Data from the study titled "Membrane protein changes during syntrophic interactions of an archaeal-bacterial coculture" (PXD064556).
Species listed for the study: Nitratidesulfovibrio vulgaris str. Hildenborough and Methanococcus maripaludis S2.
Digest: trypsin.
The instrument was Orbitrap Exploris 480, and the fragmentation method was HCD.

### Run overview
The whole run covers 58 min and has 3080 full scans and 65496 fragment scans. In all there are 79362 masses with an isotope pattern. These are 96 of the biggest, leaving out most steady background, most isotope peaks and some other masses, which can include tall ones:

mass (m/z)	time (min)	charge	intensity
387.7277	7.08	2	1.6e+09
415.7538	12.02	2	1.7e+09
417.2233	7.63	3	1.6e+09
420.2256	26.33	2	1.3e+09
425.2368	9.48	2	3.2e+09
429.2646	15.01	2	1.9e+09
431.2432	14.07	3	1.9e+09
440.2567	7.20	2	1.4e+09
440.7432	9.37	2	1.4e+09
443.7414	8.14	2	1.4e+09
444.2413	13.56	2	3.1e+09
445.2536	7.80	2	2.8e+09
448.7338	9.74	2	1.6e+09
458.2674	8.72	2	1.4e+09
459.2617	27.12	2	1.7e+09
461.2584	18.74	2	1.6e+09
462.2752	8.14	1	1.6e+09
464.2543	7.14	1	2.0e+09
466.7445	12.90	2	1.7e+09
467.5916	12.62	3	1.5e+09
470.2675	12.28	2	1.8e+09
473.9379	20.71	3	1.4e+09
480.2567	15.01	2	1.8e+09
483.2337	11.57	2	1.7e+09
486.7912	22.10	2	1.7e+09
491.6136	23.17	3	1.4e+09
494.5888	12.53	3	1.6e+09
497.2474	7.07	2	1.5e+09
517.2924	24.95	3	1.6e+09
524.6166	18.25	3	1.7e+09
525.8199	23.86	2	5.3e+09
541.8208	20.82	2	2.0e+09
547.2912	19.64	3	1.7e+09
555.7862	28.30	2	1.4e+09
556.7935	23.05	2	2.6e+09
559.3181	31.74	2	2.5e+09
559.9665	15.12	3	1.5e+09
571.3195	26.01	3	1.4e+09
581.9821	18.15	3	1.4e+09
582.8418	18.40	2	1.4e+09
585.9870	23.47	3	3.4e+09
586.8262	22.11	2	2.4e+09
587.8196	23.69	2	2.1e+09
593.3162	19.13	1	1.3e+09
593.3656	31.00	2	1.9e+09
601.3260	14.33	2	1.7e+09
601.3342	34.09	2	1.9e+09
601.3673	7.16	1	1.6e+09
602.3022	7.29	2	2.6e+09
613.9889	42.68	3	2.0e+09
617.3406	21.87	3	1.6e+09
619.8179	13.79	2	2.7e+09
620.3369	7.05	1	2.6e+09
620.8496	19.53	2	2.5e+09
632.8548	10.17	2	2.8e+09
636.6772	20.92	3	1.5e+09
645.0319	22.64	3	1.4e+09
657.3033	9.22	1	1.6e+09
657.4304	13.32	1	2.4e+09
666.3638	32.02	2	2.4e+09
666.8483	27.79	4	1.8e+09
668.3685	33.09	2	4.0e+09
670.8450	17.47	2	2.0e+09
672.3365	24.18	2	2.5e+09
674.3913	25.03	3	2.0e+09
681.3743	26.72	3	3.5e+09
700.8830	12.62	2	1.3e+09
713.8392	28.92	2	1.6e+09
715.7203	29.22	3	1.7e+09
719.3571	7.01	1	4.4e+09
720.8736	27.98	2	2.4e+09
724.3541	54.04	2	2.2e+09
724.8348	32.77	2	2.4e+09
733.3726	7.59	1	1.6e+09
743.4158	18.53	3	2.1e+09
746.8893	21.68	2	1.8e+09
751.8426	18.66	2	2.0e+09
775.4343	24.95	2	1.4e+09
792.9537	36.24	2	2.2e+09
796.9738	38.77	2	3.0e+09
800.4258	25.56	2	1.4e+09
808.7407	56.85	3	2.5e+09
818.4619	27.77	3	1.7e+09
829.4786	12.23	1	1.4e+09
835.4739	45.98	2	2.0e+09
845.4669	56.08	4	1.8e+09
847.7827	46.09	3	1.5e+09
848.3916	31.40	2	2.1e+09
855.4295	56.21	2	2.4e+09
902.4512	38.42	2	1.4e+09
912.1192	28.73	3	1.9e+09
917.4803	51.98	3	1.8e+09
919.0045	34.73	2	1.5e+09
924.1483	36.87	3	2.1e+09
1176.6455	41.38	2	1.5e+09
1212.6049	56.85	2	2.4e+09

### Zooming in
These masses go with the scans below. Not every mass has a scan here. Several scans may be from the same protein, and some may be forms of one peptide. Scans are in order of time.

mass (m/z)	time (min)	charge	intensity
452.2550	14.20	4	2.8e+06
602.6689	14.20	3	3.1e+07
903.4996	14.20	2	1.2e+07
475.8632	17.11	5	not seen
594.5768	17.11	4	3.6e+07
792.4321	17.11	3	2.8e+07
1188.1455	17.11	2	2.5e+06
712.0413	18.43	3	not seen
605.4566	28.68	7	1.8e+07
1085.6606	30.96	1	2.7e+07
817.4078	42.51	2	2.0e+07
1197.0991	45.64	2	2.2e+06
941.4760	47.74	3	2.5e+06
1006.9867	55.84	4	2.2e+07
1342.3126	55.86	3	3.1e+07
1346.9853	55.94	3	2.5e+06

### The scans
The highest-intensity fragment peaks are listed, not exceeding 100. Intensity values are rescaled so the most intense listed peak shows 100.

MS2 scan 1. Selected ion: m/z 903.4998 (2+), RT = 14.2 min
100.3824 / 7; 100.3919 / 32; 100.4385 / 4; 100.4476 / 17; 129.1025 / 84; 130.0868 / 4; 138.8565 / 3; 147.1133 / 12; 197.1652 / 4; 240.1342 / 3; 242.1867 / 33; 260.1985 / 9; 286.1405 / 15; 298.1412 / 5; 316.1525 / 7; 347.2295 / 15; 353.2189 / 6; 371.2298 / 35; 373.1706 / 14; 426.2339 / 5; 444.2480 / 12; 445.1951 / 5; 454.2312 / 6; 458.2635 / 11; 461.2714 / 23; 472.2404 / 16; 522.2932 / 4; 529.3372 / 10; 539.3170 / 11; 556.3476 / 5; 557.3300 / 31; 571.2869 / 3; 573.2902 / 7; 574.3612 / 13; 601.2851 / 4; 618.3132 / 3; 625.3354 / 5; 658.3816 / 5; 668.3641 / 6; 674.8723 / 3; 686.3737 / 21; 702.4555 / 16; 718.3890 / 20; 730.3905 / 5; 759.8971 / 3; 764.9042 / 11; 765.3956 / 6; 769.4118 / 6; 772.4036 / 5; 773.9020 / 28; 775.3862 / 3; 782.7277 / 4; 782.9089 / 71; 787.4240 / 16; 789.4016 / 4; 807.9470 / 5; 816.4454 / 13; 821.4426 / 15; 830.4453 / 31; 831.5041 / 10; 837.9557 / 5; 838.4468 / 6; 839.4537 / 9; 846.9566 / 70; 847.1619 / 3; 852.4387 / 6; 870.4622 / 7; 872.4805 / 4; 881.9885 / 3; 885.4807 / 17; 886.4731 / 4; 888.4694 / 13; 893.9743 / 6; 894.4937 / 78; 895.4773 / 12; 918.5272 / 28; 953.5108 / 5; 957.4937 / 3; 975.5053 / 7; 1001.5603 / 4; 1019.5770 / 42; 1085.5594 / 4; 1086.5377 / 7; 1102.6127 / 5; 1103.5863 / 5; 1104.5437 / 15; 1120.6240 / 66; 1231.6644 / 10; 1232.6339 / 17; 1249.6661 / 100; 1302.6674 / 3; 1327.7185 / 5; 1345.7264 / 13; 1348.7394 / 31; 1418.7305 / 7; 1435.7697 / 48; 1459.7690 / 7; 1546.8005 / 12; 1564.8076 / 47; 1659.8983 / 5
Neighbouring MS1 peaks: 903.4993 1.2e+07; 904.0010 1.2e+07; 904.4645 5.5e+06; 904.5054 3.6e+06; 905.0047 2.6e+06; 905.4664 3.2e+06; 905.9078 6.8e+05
Interpretation: IKESVETTSEKINSIK - firm, 99%
Fragment matches: 129.1025 y1-H2O, 130.0868 y1-NH3, 147.1133 y1, 242.1867 b2, 260.1985 y2, 298.1412 internal-ESV-H2O, 316.1525 internal-ESV, 347.2295 y3, 353.2189 b3-H2O, 371.2298 b3, 444.2480 y4-NH3, 445.1951 internal-ESVE, 458.2635 b4, 461.2714 y4, 529.3372 a5, 539.3170 b5-H2O, 556.3476 y5-H2O, 557.3300 b5, 574.3612 y5, 625.3354 y11++, 658.3816 a6, 668.3641 b6-H2O, 674.8723 y12++, 686.3737 b6, 702.4555 y6, 718.3890 y13++, 730.3905 b13++, 764.9042 b14-H2O++, 765.3956 b14-NH3++, 769.4118 b7-H2O, 773.9020 b14++, 782.9089 y14++, 787.4240 b7, 821.4426 b15-H2O++, 830.4453 b15++, 831.5041 y7, 837.9557 y15-H2O++, 838.4468 y15-NH3++, 846.9566 y15++, 870.4622 b8-H2O, 888.4694 b8, 894.4937 prec-H2O++, 918.5272 y8, 957.4937 b9-H2O, 975.5053 b9, 1001.5603 y9-H2O, 1019.5770 y9, 1086.5377 b10-H2O, 1102.6127 y10-H2O, 1104.5437 b10, 1120.6240 y10, 1231.6644 y11-H2O, 1232.6339 b11, 1249.6661 y11, 1327.7185 b12-H2O, 1345.7264 b12, 1348.7394 y12, 1418.7305 y13-NH3, 1435.7697 y13, 1459.7690 b13, 1546.8005 b14, 1564.8076 y14, 1659.8983 b15

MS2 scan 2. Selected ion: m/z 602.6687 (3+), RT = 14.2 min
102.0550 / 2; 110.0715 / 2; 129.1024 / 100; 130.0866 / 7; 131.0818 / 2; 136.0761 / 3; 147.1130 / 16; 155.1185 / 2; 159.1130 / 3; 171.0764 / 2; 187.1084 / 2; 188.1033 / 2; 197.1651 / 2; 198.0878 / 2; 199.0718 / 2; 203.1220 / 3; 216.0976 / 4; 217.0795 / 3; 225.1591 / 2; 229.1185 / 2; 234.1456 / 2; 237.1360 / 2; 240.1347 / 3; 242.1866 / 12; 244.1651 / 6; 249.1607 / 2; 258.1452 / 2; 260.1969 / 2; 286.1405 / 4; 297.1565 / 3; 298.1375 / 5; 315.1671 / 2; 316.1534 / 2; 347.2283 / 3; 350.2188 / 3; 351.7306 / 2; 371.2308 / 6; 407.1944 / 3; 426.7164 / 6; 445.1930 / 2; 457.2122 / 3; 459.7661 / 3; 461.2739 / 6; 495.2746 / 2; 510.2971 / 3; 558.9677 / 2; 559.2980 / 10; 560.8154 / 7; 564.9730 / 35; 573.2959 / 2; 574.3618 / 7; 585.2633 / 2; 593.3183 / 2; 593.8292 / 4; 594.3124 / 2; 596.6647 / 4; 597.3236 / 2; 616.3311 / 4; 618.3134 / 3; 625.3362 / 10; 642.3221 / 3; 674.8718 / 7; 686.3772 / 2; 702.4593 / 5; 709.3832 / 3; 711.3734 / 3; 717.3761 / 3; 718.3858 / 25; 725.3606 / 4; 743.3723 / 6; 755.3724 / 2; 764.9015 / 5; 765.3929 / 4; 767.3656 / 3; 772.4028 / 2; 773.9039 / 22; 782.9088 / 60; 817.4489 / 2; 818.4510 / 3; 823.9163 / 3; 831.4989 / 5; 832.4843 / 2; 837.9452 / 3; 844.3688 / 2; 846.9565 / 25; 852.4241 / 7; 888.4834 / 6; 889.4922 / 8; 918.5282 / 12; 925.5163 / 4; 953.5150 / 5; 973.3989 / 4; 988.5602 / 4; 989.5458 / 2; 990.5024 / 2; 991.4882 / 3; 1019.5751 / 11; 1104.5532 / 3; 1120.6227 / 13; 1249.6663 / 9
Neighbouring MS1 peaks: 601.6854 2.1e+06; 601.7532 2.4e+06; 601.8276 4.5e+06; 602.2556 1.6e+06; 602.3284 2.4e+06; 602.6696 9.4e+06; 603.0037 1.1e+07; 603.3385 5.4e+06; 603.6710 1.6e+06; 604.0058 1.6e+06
Same neutral mass as scan 1, at another charge and at about the same time. Recurring here: scan 1's y9, y10, y11, y11++, y12++, y13++, y14++ and y15++.
Interpretation: IKESVETTSEKINSIK - firm, 99%
Fragment matches: 102.0550 E immonium, 129.1024 y1-H2O, 130.0866 y1-NH3, 147.1130 y1, 159.1130 internal-SV-CO, 187.1084 internal-SV, 225.1591 b2-NH3, 229.1185 internal-VE, 240.1347 internal-KE-H2O, 242.1866 b2, 258.1452 internal-KE, 260.1969 y2, 297.1565 internal-INS-H2O, 315.1671 internal-INS, 316.1534 internal-ESV, 347.2283 y3, 351.7306 y6++, 371.2308 b3, 445.1930 internal-ESVE, 459.7661 y8++, 461.2739 y4, 510.2971 y9++, 560.8154 y10++, 564.9730 y15+++, 574.3618 y5, 596.6647 prec-H2O+++, 616.3311 y11-H2O++, 625.3362 y11++, 674.8718 y12++, 686.3772 b6, 702.4593 y6, 709.3832 y13-H2O++, 718.3858 y13++, 764.9015 b14-H2O++, 765.3929 b14-NH3++, 773.9039 b14++, 782.9088 y14++, 831.4989 y7, 837.9452 y15-H2O++, 846.9565 y15++, 918.5282 y8, 1019.5751 y9, 1104.5532 b10, 1120.6227 y10, 1249.6663 y11

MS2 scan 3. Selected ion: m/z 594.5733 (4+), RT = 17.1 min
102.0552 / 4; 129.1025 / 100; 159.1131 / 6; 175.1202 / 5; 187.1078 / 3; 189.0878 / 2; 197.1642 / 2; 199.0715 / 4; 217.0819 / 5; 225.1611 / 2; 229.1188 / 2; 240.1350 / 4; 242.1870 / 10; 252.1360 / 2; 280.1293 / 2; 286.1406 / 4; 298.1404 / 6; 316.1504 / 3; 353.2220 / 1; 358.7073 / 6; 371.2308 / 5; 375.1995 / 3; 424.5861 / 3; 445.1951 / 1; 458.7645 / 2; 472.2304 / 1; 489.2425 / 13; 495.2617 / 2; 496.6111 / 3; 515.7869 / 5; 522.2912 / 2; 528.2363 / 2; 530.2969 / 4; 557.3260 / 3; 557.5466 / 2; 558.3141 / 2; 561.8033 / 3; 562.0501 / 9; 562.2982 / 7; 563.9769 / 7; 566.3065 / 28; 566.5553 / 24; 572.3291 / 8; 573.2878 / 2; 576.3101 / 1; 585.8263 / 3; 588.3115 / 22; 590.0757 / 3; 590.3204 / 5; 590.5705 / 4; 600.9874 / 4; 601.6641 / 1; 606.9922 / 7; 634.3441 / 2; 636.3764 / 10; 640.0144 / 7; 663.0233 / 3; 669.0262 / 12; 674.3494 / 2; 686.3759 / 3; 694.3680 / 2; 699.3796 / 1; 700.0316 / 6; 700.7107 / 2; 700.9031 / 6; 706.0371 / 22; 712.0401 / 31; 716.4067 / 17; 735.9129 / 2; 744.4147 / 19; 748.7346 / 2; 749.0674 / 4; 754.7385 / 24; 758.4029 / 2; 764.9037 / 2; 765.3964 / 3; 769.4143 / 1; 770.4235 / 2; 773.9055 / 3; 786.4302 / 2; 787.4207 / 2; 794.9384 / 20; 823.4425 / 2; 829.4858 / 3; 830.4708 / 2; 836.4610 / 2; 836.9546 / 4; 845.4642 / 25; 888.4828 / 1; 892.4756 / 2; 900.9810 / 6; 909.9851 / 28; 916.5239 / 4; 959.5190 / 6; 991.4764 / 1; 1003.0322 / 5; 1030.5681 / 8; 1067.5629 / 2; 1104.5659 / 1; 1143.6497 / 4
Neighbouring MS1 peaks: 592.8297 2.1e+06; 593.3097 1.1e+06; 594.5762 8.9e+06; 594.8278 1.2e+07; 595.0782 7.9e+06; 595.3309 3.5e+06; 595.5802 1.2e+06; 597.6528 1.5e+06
Compared with scan 1, this peptide measures about 569.28 Da heavier. Shared peaks include scan 1's b2, b3, b5, b6, b7 and b14++. Shifted by that mass: scan 1's y1 to 716.4067 (y6 here), y2 to 829.4858 (y7 here), y3 to 916.5239 (y8 here), y4 to 1030.5681 (y9 here), y5 to 1143.6497 (y10 here).
Interpretation: IKESVETTSEKINSIKVNAER - good, 90%
Fragment matches: 102.0552 E immonium, 159.1131 internal-SV-CO, 175.1202 y1, 187.1078 internal-SV, 189.0878 internal-TS, 199.0715 internal-ES-H2O, 217.0819 internal-ES, 225.1611 b2-NH3, 229.1188 internal-VE, 242.1870 b2, 298.1404 internal-ESV-H2O, 316.1504 internal-ESV, 353.2220 b3-H2O, 358.7073 y6++, 371.2308 b3, 375.1995 y3, 424.5861 y11+++, 445.1951 internal-ESVE, 458.7645 y8++, 489.2425 y4, 496.6111 y13+++, 515.7869 y9++, 530.2969 y14+++, 557.3260 b5, 563.9769 y15+++, 566.3065 y20++++, 566.5553 y20++++ 13C, 572.3291 y10++, 588.3115 y5, 590.0757 prec-H2O++++, 590.3204 prec-NH3++++, 590.5705 prec-NH3++++ 13C, 606.9922 y16+++, 636.3764 y11++, 640.0144 y17+++, 669.0262 y18+++, 686.3759 b6, 699.3796 y6-NH3, 700.9031 y12++, 712.0401 y19+++, 716.4067 y6, 744.4147 y13++, 754.7385 y20+++, 764.9037 b14-H2O++, 765.3964 b14-NH3++, 769.4143 b7-H2O, 773.9055 b14++, 786.4302 y14-NH3++, 787.4207 b7, 794.9384 y14++, 829.4858 y7, 836.4610 y15-H2O++, 836.9546 y15-NH3++, 845.4642 y15++, 900.9810 y16-H2O++, 909.9851 y16++, 916.5239 y8, 959.5190 y17++, 1003.0322 y18++, 1030.5681 y9, 1067.5629 y19++, 1143.6497 y10

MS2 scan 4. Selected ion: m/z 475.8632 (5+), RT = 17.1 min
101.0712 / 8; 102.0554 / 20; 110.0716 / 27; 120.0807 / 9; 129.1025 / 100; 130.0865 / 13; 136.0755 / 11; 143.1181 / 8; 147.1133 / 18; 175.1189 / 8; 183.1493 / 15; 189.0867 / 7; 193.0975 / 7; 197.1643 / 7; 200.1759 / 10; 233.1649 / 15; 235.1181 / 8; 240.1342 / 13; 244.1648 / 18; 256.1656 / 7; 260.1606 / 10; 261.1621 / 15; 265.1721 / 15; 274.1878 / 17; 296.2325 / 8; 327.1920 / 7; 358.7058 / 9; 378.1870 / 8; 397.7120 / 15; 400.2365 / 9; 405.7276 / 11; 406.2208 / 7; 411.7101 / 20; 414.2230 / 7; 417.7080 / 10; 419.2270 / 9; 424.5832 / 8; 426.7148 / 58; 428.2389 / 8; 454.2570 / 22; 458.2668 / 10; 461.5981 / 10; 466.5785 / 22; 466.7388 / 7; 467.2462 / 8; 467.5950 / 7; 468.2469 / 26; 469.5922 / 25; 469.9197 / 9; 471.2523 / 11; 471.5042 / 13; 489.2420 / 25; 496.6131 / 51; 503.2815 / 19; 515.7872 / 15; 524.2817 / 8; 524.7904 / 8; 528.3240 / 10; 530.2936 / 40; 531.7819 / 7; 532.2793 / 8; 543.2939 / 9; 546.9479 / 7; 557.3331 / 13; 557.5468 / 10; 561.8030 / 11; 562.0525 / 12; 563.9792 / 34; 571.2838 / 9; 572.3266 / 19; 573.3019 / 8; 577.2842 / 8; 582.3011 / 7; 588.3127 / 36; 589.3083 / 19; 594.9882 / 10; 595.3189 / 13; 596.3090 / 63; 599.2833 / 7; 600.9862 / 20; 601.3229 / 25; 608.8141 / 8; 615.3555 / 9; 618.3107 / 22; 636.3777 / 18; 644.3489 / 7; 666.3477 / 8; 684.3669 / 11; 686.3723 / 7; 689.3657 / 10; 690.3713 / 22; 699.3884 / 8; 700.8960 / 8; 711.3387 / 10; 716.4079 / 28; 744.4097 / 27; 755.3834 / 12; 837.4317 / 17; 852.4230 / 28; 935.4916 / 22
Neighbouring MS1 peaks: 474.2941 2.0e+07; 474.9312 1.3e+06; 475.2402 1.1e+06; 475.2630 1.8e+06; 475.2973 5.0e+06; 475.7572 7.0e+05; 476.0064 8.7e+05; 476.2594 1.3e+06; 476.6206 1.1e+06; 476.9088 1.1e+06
The same neutral mass as scan 3, at another charge and at about the same time. Recurring here: that scan's y10++, y11++, y11+++, y12++, y13++, y13+++, y14+++ and y15+++.
Interpretation: IKESVETTSEKINSIKVNAER - firm, 99%
Fragment matches: 102.0554 E immonium, 175.1189 y1, 358.7058 y6++, 424.5832 y11+++, 458.2668 b4, 467.5950 y12+++, 489.2420 y4, 496.6131 y13+++, 515.7872 y9++, 530.2936 y14+++, 557.3331 b5, 563.9792 y15+++, 571.2838 y5-NH3, 572.3266 y10++, 588.3127 y5, 636.3777 y11++, 686.3723 b6, 699.3884 y6-NH3, 700.8960 y12++, 716.4079 y6, 744.4097 y13++

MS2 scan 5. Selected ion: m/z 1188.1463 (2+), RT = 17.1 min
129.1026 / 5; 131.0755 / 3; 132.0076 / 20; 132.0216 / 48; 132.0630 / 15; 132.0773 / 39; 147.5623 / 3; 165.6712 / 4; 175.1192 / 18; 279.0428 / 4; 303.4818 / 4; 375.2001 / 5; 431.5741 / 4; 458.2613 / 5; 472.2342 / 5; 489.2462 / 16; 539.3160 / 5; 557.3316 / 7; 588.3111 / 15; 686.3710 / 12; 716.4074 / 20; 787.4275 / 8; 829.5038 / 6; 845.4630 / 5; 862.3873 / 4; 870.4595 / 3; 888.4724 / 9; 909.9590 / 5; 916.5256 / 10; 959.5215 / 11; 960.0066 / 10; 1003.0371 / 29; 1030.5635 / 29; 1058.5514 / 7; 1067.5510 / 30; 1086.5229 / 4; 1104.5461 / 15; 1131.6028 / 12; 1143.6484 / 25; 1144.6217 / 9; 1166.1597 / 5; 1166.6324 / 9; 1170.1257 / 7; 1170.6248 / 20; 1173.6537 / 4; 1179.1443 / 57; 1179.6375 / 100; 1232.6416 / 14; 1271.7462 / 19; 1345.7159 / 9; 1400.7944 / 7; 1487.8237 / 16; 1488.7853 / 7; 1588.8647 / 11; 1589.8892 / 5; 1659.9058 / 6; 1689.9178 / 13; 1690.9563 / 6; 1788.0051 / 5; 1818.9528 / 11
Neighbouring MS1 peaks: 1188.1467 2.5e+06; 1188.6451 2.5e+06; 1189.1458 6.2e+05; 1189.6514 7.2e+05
Same neutral mass as scan 4, at another charge and at about the same time. Shared peaks include that scan's b4, b5, b6, y1, y4, y5 and y6.
Interpretation: IKESVETTSEKINSIKVNAER - firm, 99%
Fragment matches: 175.1192 y1, 375.2001 y3, 458.2613 b4, 489.2462 y4, 539.3160 b5-H2O, 557.3316 b5, 588.3111 y5, 686.3710 b6, 716.4074 y6, 787.4275 b7, 829.5038 y7, 845.4630 y15++, 870.4595 b8-H2O, 888.4724 b8, 916.5256 y8, 959.5215 y17++, 1003.0371 y18++, 1030.5635 y9, 1058.5514 y19-H2O++, 1067.5510 y19++, 1086.5229 b10-H2O, 1104.5461 b10, 1131.6028 y20++, 1143.6484 y10, 1179.1443 prec-H2O++, 1179.6375 prec-NH3++, 1232.6416 b11, 1271.7462 y11, 1345.7159 b12, 1400.7944 y12, 1487.8237 y13, 1588.8647 y14, 1659.9058 b15, 1689.9178 y15, 1788.0051 b16, 1818.9528 y16

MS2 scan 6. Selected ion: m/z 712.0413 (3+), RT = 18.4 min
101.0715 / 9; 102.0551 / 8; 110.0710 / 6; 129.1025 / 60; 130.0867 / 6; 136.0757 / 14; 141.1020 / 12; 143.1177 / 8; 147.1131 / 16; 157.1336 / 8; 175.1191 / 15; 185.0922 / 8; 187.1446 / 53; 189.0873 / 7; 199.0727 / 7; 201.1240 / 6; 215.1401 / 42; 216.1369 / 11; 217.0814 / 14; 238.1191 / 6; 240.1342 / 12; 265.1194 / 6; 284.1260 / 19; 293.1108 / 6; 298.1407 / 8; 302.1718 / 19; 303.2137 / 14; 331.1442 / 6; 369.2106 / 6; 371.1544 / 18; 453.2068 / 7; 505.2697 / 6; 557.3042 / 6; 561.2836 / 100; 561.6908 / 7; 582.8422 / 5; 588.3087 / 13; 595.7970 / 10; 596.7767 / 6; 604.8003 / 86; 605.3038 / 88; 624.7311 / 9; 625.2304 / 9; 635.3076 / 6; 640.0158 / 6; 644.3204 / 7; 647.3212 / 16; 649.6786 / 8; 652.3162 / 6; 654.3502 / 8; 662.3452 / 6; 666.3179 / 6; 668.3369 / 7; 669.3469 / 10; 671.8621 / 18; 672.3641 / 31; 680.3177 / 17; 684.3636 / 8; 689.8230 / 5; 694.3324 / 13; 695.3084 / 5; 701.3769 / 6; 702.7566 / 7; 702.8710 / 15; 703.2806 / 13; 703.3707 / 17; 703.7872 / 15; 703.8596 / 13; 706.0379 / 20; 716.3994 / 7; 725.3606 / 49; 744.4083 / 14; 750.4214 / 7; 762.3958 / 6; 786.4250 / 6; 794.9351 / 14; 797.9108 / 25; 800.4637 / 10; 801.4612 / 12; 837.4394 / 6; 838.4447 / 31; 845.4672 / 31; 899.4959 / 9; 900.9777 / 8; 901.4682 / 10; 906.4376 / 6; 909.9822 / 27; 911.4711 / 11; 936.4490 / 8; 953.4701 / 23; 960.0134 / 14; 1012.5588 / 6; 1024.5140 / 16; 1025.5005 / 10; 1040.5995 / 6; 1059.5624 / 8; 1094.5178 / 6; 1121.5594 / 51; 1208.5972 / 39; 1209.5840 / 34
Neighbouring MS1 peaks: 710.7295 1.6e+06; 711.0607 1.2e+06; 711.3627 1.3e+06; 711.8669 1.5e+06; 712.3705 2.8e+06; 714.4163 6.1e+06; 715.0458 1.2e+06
Relative to scan 3, this peptide measures about 241.16 Da lighter. Recurring here: that scan's y1, y5, y6, y13++, y14++, y15++, y16++ and y17+++.
Interpretation: ESVETTSEKINSIKVNAER - good, 90%
Fragment matches: 102.0551 a1, 175.1191 y1, 189.0873 a2, 199.0727 b2-H2O, 217.0814 b2, 298.1407 b3-H2O, 588.3087 y5, 640.0158 y17+++, 706.0379 prec-H2O+++, 716.3994 y6, 744.4083 y13++, 786.4250 y14-NH3++, 794.9351 y14++, 845.4672 y15++, 899.4959 y8-NH3, 900.9777 y16-H2O++, 901.4682 y16-NH3++, 909.9822 y16++, 1012.5588 y9-H2O
Likely co-fragmented peptide: TLSPADIGYSDRK [z=2] - 147.1131 y1, 215.1401 b2, 302.1718 b3, 303.2137 y2, 505.2697 y4, 668.3369 y5, 725.3606 y6, 838.4447 y7, 953.4701 y8, 1121.5594 y10

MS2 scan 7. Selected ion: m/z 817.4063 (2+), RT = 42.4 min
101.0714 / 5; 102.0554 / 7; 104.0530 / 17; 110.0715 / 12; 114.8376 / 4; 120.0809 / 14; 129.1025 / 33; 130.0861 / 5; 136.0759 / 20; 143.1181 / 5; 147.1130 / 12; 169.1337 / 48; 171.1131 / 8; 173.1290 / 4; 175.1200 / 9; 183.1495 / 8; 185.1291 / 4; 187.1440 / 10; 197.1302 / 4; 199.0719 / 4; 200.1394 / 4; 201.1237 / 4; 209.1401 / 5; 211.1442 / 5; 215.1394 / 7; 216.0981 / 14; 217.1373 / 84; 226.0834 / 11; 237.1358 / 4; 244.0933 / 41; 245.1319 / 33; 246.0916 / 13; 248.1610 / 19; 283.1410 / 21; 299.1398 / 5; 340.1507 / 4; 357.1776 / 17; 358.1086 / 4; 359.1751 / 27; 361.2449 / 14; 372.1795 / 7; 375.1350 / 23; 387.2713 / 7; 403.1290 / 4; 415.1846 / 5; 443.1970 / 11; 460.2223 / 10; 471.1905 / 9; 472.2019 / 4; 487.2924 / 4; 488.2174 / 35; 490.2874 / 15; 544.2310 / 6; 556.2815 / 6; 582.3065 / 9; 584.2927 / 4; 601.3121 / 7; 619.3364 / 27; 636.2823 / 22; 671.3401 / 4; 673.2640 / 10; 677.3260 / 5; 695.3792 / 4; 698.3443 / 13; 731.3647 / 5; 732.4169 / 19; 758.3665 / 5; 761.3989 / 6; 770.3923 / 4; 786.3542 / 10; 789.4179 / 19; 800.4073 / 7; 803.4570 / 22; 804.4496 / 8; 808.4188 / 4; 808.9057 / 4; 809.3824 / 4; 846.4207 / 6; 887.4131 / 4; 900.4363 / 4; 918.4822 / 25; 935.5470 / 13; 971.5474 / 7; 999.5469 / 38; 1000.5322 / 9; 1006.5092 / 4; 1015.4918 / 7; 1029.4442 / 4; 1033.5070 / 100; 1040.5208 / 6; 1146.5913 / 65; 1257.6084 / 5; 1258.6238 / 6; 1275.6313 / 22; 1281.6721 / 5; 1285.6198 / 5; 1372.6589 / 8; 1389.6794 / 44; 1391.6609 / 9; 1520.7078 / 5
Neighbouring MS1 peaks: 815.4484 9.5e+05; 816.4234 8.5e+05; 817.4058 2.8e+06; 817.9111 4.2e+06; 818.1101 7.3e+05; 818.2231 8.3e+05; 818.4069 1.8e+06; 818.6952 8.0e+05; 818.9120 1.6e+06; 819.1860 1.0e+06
Interpretation: IMNEIDDAIEEITK - firm, 99%
Fragment matches: 102.0554 E immonium, 104.0530 M immonium, 129.1025 y1-H2O, 130.0861 y1-NH3, 147.1130 y1, 185.1291 internal-AI, 187.1440 internal-IT-CO, 197.1302 internal-IT-H2O, 215.1394 internal-IT, 216.0981 internal-NE-CO, 217.1373 a2, 226.0834 internal-NE-H2O, 244.0933 internal-NE, 245.1319 b2, 246.0916 internal-MN, 248.1610 y2, 357.1776 internal-NEI, 359.1751 b3, 361.2449 y3, 372.1795 internal-IEE, 375.1350 internal-MNE, 415.1846 internal-IDDA, 460.2223 a4, 471.1905 b4-NH3, 472.2019 internal-NEID, 488.2174 b4, 490.2874 y4, 619.3364 y5, 732.4169 y6, 803.4570 y7, 918.4822 y8, 1015.4918 b9, 1033.5070 y9, 1146.5913 y10, 1257.6084 y11-H2O, 1258.6238 y11-NH3, 1275.6313 y11, 1372.6589 y12-NH3, 1389.6794 y12, 1520.7078 y13

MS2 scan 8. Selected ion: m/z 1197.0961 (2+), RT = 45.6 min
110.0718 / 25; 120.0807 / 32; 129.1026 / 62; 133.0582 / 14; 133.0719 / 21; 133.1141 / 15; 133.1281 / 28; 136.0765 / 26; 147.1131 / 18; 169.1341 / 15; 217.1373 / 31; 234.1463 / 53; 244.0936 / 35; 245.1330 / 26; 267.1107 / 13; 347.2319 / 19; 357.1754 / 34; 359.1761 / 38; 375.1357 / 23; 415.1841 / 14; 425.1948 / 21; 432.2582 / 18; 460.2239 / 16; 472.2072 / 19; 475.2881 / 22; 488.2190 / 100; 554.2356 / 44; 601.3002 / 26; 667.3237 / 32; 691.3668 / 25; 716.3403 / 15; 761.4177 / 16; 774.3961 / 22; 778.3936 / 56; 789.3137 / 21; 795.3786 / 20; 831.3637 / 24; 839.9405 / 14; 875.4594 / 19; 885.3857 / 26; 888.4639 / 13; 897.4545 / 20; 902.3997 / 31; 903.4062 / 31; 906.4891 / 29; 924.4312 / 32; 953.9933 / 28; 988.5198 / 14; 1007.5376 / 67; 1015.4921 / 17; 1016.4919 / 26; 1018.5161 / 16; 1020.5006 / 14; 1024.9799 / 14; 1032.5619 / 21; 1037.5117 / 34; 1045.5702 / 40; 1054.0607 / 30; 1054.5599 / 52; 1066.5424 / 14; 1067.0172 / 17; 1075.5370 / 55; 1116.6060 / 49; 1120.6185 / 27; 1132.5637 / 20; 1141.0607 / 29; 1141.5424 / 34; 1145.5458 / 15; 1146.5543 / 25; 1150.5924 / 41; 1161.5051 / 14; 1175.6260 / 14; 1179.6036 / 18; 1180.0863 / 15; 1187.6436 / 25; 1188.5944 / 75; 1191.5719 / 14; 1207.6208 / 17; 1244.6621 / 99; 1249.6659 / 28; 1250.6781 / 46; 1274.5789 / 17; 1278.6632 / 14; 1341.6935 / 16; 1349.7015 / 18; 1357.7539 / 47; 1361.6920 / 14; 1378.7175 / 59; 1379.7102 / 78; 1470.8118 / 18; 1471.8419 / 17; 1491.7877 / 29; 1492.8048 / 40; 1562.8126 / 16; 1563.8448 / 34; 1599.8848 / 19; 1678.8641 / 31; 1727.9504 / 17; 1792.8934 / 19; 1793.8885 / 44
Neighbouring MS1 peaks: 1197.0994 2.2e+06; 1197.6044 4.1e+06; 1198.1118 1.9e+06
Against scan 7, this peptide measures about 759.38 Da heavier. The peaks in common include that scan's b2, b3, b4, b9 and y1. Moved by the same mass: that scan's y2 to 1007.5376 (y9 here), y3 to 1120.6185 (y10 here), y4 to 1249.6659 (y11 here), y5 to 1378.7175 (y12 here), y6 to 1491.7877 (y13 here).
Interpretation: IMNEIDDAIEEITKSSEQISK - firm, 99%
Fragment matches: 129.1026 y1-H2O, 147.1131 y1, 217.1373 a2, 234.1463 y2, 245.1330 b2, 347.2319 y3, 357.1754 internal-NEI, 359.1761 b3, 375.1357 internal-MNE, 415.1841 internal-IDDA, 460.2239 a4, 472.2072 internal-NEID, 475.2881 y4, 488.2190 b4, 601.3002 b5, 691.3668 y6, 716.3403 b6, 778.3936 y7, 831.3637 b7, 888.4639 y8-H2O, 902.3997 b8, 903.4062 b8 13C, 906.4891 y8, 1007.5376 y9, 1015.4921 b9, 1120.6185 y10, 1188.5944 prec-NH3++, 1249.6659 y11, 1361.6920 y12-NH3, 1378.7175 y12, 1379.7102 y12 13C, 1491.7877 y13, 1562.8126 y14, 1792.8934 y16

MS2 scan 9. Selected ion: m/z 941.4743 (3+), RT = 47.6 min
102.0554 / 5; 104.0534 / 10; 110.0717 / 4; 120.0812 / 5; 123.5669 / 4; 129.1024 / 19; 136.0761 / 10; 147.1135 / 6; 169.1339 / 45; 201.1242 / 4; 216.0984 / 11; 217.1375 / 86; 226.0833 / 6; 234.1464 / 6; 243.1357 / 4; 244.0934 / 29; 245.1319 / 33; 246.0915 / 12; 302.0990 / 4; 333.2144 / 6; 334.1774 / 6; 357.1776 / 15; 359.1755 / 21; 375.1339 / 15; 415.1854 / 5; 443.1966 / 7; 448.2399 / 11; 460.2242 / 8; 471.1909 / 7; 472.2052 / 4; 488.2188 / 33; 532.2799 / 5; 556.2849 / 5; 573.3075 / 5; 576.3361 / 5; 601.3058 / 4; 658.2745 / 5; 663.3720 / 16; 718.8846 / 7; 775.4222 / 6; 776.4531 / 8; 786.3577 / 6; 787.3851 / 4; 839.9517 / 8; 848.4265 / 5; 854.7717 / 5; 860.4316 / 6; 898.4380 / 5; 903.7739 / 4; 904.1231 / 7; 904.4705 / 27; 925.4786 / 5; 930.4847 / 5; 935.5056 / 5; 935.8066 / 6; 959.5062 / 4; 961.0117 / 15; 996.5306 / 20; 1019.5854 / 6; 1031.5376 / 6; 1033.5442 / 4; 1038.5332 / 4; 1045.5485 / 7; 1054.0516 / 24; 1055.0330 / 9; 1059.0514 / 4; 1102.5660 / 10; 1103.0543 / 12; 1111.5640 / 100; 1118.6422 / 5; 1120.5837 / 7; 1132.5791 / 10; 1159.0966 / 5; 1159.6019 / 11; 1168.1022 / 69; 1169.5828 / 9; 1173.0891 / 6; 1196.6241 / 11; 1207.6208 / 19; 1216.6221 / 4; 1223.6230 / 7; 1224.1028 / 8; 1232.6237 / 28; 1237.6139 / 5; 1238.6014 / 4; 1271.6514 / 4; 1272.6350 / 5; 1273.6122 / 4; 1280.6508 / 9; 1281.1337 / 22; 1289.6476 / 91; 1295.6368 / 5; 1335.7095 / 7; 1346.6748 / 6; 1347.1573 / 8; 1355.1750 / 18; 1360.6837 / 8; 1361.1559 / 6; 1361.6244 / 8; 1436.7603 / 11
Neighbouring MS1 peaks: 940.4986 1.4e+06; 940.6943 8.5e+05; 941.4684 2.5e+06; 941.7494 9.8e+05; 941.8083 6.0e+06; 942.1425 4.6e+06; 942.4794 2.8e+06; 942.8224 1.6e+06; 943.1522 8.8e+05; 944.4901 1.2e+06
Compared with scan 8, this peptide measures about 429.22 Da heavier. Recurring here: that scan's b2, b3, b4, b5, y1 and y2. Shifted by that mass: scan 8's y3 to 776.4531 (y7 here), y6 to 1120.5837 (y10 here), y7 to 1207.6208 (y11 here), y8 to 1335.7095 (y12 here), y9 to 1436.7603 (y13 here).
Interpretation: IMNEIDDAIEEITKSSEQISKDVSK - firm, 99%
Fragment matches: 102.0554 E immonium, 104.0534 M immonium, 129.1024 y1-H2O, 147.1135 y1, 201.1242 internal-IS, 216.0984 internal-NE-CO, 217.1375 a2, 226.0833 internal-NE-H2O, 234.1464 y2, 243.1357 internal-EI, 244.0934 internal-NE, 245.1319 b2, 246.0915 internal-MN, 302.0990 internal-DDA, 333.2144 y3, 357.1776 internal-NEI, 359.1755 b3, 375.1339 internal-MNE, 415.1854 internal-IDDA, 448.2399 y4, 460.2242 a4, 471.1909 b4-NH3, 472.2052 internal-NEID, 488.2188 b4, 573.3075 a5, 576.3361 y5, 601.3058 b5, 663.3720 y6, 718.8846 y13++, 775.4222 y14++, 776.4531 y7, 839.9517 y15++, 903.7739 y24+++, 904.4705 y16++, 935.8066 prec-NH3+++, 961.0117 y17++, 996.5306 y18++, 1033.5442 y9, 1045.5485 y19-NH3++, 1054.0516 y19++, 1102.5660 y10-H2O, 1103.0543 y20-NH3++, 1111.5640 y20++, 1120.5837 y10, 1159.0966 y21-H2O++, 1159.6019 y21-NH3++, 1168.1022 y21++, 1207.6208 y11, 1223.6230 y22-H2O++, 1224.1028 y22-NH3++, 1232.6237 y22++, 1280.6508 y23-H2O++, 1281.1337 y23-NH3++, 1289.6476 y23++, 1335.7095 y12, 1355.1750 y24++, 1436.7603 y13

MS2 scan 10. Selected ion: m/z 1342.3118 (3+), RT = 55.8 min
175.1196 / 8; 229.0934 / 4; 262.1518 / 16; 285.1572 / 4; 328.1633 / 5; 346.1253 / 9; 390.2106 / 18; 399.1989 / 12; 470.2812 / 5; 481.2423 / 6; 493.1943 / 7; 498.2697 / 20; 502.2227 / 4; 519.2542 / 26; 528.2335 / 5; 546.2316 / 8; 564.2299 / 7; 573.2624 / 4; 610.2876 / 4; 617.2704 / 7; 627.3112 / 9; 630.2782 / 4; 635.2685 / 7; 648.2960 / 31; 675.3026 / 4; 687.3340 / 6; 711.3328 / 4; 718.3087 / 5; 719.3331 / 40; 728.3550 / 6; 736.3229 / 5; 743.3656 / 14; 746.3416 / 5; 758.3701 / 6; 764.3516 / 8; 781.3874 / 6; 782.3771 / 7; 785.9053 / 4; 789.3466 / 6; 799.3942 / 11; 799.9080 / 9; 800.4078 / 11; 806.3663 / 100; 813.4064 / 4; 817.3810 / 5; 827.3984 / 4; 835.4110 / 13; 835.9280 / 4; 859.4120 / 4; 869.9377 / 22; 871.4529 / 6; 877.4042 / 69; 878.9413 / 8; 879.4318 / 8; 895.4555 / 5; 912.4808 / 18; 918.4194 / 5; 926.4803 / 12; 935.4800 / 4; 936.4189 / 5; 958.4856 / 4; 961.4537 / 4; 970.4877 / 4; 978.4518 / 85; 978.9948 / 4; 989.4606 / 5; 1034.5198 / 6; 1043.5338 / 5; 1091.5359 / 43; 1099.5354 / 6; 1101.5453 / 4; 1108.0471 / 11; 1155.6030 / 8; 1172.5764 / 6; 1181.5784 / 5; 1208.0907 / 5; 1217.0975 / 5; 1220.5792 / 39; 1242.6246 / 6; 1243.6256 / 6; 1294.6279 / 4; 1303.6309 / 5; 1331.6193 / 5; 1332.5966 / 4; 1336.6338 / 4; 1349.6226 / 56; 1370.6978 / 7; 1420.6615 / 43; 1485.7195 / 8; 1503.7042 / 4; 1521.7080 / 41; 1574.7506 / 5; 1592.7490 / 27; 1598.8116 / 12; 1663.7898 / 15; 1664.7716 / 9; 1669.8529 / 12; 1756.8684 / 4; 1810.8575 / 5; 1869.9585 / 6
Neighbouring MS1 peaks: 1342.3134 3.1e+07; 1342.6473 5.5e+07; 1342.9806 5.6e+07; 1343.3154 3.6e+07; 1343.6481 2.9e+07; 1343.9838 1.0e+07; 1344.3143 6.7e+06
Interpretation: AVNNVETALKDSQDIASISEEFAATAEELTASAEEQSR - firm, 99%
Fragment matches: 175.1196 y1, 229.0934 internal-NN, 262.1518 y2, 285.1572 b3, 328.1633 internal-VNN, 346.1253 internal-SEE, 390.2106 y3, 399.1989 b4, 481.2423 b5-NH3, 493.1943 internal-SEEF, 498.2697 b5, 502.2227 y4-NH3, 519.2542 y4, 610.2876 b6-NH3, 627.3112 b6, 648.2960 y5, 711.3328 b7-NH3, 719.3331 y6, 728.3550 b7, 743.3656 b14++, 781.3874 b8-H2O, 782.3771 b8-NH3, 789.3466 y7-NH3, 799.3942 b8, 799.9080 b15++, 800.4078 b15++ 13C, 806.3663 y7, 869.9377 b17-H2O++, 877.4042 y8, 878.9413 b17++, 895.4555 b9-NH3, 912.4808 b9, 926.4803 b18-H2O++, 935.4800 b18++, 961.4537 y18-H2O++, 970.4877 b19-NH3++, 978.4518 y9, 978.9948 b19++, 1034.5198 b20-H2O++, 1091.5359 y10, 1099.5354 b21-NH3++, 1108.0471 b21++, 1155.6030 b11, 1172.5764 b22-H2O++, 1181.5784 b22++, 1208.0907 b23-H2O++, 1217.0975 b23++, 1220.5792 y11, 1242.6246 b12, 1243.6256 b12 13C, 1294.6279 b25-NH3++, 1331.6193 y12-H2O, 1332.5966 y12-NH3, 1336.6338 prec-NH3+++, 1349.6226 y12, 1370.6978 b13, 1420.6615 y13, 1485.7195 b14, 1503.7042 y14-H2O, 1521.7080 y14, 1592.7490 y15, 1598.8116 b15, 1663.7898 y16, 1669.8529 b16, 1756.8684 b17, 1810.8575 y17, 1869.9585 b18

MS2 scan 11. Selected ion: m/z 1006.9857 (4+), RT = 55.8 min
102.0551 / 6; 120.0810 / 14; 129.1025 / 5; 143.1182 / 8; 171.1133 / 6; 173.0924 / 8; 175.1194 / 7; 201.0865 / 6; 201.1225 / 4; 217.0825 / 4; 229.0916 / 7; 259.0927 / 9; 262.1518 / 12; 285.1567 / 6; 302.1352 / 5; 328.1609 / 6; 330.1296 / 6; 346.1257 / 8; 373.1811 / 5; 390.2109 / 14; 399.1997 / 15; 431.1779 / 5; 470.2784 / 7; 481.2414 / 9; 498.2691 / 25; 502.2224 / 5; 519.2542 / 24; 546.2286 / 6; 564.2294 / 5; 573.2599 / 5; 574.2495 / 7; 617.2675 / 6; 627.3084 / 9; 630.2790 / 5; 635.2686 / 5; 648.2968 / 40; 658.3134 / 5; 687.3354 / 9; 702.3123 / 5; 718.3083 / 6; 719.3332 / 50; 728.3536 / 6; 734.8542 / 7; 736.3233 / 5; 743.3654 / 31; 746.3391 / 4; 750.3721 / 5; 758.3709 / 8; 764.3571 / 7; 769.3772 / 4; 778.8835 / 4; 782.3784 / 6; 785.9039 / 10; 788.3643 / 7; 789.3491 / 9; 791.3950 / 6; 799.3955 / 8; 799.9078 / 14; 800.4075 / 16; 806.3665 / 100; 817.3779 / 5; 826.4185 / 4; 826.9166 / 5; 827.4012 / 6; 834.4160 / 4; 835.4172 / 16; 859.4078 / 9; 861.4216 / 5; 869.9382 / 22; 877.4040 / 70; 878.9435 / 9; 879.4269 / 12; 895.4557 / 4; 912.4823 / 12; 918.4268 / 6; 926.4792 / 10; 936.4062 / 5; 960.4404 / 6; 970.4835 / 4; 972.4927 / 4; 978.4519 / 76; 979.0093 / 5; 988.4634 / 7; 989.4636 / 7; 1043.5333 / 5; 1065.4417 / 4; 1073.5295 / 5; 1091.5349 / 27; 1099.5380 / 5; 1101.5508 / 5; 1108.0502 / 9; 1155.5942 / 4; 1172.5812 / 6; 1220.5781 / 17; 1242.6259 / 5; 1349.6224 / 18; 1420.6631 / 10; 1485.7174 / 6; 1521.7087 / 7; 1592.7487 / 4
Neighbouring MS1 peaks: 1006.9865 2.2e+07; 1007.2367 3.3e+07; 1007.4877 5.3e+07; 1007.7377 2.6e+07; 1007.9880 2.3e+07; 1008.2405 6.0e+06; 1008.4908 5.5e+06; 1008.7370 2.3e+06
The same neutral mass as scan 10, in a different charge state and at about the same time. Recurring here: that scan's y8, y9, y10, y11, y12, y13, y14 and y15.
Interpretation: AVNNVETALKDSQDIASISEEFAATAEELTASAEEQSR - firm, 99%
Fragment matches: 102.0551 E immonium, 120.0810 F immonium, 143.1182 a2, 171.1133 b2, 173.0924 internal-TA, 175.1194 y1, 201.0865 internal-AE, 201.1225 internal-SI, 217.0825 internal-SE, 229.0916 internal-NN, 259.0927 internal-EE, 262.1518 y2, 285.1567 b3, 302.1352 internal-ETA, 328.1609 internal-VNN, 330.1296 internal-AEE, 346.1257 internal-SEE, 373.1811 y3-NH3, 390.2109 y3, 399.1997 b4, 431.1779 internal-TAEE, 481.2414 b5-NH3, 498.2691 b5, 502.2224 y4-NH3, 519.2542 y4, 627.3084 b6, 648.2968 y5, 702.3123 y6-NH3, 719.3332 y6, 728.3536 b7, 734.8542 b14-NH3++, 743.3654 b14++, 791.3950 b15-NH3++, 799.3955 b8, 799.9078 b15++, 800.4075 b15++ 13C, 806.3665 y7, 826.4185 b16-H2O++, 826.9166 b16-NH3++, 869.9382 b17-H2O++, 877.4040 y8, 878.9435 b17++, 895.4557 b9-NH3, 912.4823 b9, 926.4792 b18-H2O++, 960.4404 y9-H2O, 970.4835 b19-NH3++, 978.4519 y9, 979.0093 b19++, 1073.5295 y10-H2O, 1091.5349 y10, 1099.5380 b21-NH3++, 1108.0502 b21++, 1155.5942 b11, 1172.5812 b22-H2O++, 1220.5781 y11, 1242.6259 b12, 1349.6224 y12, 1420.6631 y13, 1485.7174 b14, 1521.7087 y14, 1592.7487 y15

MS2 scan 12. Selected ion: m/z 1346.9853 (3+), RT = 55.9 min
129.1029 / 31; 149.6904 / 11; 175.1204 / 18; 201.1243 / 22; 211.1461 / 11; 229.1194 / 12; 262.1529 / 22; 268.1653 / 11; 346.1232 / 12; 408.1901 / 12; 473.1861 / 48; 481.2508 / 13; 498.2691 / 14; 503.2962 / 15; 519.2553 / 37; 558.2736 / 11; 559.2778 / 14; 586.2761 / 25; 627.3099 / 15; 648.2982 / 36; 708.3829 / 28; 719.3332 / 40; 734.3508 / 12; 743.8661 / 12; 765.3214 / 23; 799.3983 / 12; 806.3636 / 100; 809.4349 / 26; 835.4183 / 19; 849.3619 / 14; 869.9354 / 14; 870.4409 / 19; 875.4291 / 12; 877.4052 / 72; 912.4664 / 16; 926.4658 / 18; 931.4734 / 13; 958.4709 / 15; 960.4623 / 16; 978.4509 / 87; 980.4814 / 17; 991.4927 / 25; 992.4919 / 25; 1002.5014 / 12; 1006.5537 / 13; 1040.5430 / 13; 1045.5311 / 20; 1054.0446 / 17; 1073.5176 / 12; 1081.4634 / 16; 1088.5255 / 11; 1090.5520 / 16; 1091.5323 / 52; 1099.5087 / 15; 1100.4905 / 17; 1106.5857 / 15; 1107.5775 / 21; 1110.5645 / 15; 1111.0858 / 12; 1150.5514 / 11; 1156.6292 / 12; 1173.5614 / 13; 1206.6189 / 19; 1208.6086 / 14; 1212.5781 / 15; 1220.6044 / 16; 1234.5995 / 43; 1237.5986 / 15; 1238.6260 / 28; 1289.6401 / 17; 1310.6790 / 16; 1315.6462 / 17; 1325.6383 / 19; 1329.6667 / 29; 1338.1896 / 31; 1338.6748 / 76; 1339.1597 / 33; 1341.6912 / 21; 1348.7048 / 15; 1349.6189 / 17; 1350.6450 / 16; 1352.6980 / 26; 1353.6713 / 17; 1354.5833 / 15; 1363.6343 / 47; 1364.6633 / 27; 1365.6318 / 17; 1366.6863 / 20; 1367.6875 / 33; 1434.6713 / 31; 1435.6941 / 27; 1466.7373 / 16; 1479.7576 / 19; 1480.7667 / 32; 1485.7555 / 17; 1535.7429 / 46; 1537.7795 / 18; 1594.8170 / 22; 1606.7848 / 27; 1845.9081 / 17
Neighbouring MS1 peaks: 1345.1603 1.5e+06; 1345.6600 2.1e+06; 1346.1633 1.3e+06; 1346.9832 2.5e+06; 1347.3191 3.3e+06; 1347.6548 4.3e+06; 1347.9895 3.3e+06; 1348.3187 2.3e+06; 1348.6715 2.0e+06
Relative to scan 11, the neutral mass is about 14.02 Da heavier. Recurring here: scan 11's y2, y4, y5, y6, y7, y8, y9 and y10. Moved by the same mass: that scan's y11 to 1234.5995, y12 to 1363.6343, y13 to 1434.6713, y14 to 1535.7429, y15 to 1606.7848.
Interpretation: AVNNVETALKDSQDIASISEEFAATAEE(me)LTASAEEQSR - good, 90%
Fragment matches: 175.1204 y1, 201.1243 internal-SI, 229.1194 internal-VE, 262.1529 y2, 346.1232 internal-SEE, 498.2691 b5, 519.2553 y4, 627.3099 b6, 648.2982 y5, 719.3332 y6, 734.3508 b14-H2O++, 799.3983 b8, 806.3636 y7, 835.4183 b16++, 869.9354 b17-H2O++, 870.4409 b17-NH3++, 877.4052 y8, 912.4664 b9, 926.4658 b18-H2O++, 978.4509 y9, 1073.5176 y10-H2O, 1091.5323 y10, 1099.5087 b21-NH3++, 1212.5781 y23-NH3++, 1234.5995 y11, 1329.6667 b26-H2O++, 1338.6748 b26++, 1352.6980 b13-H2O, 1353.6713 b13-NH3, 1363.6343 y12, 1434.6713 y13, 1535.7429 y14, 1606.7848 y15

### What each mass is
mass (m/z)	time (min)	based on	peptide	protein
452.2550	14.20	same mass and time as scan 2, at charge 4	IKESVETTSEKINSIK	Methyl-accepting chemotaxis protein (MCP) (Q6LYQ9)
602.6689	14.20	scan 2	IKESVETTSEKINSIK	Methyl-accepting chemotaxis protein (MCP) (Q6LYQ9)
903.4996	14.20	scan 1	IKESVETTSEKINSIK	Methyl-accepting chemotaxis protein (MCP) (Q6LYQ9)
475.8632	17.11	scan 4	IKESVETTSEKINSIKVNAER	Methyl-accepting chemotaxis protein (MCP) (Q6LYQ9)
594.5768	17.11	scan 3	IKESVETTSEKINSIKVNAER	Methyl-accepting chemotaxis protein (MCP) (Q6LYQ9)
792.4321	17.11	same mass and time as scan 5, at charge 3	IKESVETTSEKINSIKVNAER	Methyl-accepting chemotaxis protein (MCP) (Q6LYQ9)
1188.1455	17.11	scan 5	IKESVETTSEKINSIKVNAER	Methyl-accepting chemotaxis protein (MCP) (Q6LYQ9)
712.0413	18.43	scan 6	ESVETTSEKINSIKVNAER	Methyl-accepting chemotaxis protein (MCP) (Q6LYQ9)
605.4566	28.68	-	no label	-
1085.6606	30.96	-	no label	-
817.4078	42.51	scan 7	IMNEIDDAIEEITK	Methyl-accepting chemotaxis protein (MCP) (Q6LYQ9)
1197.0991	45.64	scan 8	IMNEIDDAIEEITKSSEQISK	Methyl-accepting chemotaxis protein (MCP) (Q6LYQ9)
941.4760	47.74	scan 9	IMNEIDDAIEEITKSSEQISKDVSK	Methyl-accepting chemotaxis protein (MCP) (Q6LYQ9)
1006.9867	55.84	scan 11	AVNNVETALKDSQDIASISEEFAATAEELTASAEEQSR	Methyl-accepting chemotaxis protein (MCP) (Q6LYQ9)
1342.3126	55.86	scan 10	AVNNVETALKDSQDIASISEEFAATAEELTASAEEQSR	Methyl-accepting chemotaxis protein (MCP) (Q6LYQ9)
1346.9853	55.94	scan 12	AVNNVETALKDSQDIASISEEFAATAEE(me)LTASAEEQSR	Methyl-accepting chemotaxis protein (MCP) (Q6LYQ9)

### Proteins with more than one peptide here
- Scans 1, 2, 3, 4, 5, 6, 7, 8, 9, 10, 11 and 12: 7 peptides of Methyl-accepting chemotaxis protein (MCP) (MMP0929, Q6LYQ9). These scans cover residues 392-475 of its 479 residues.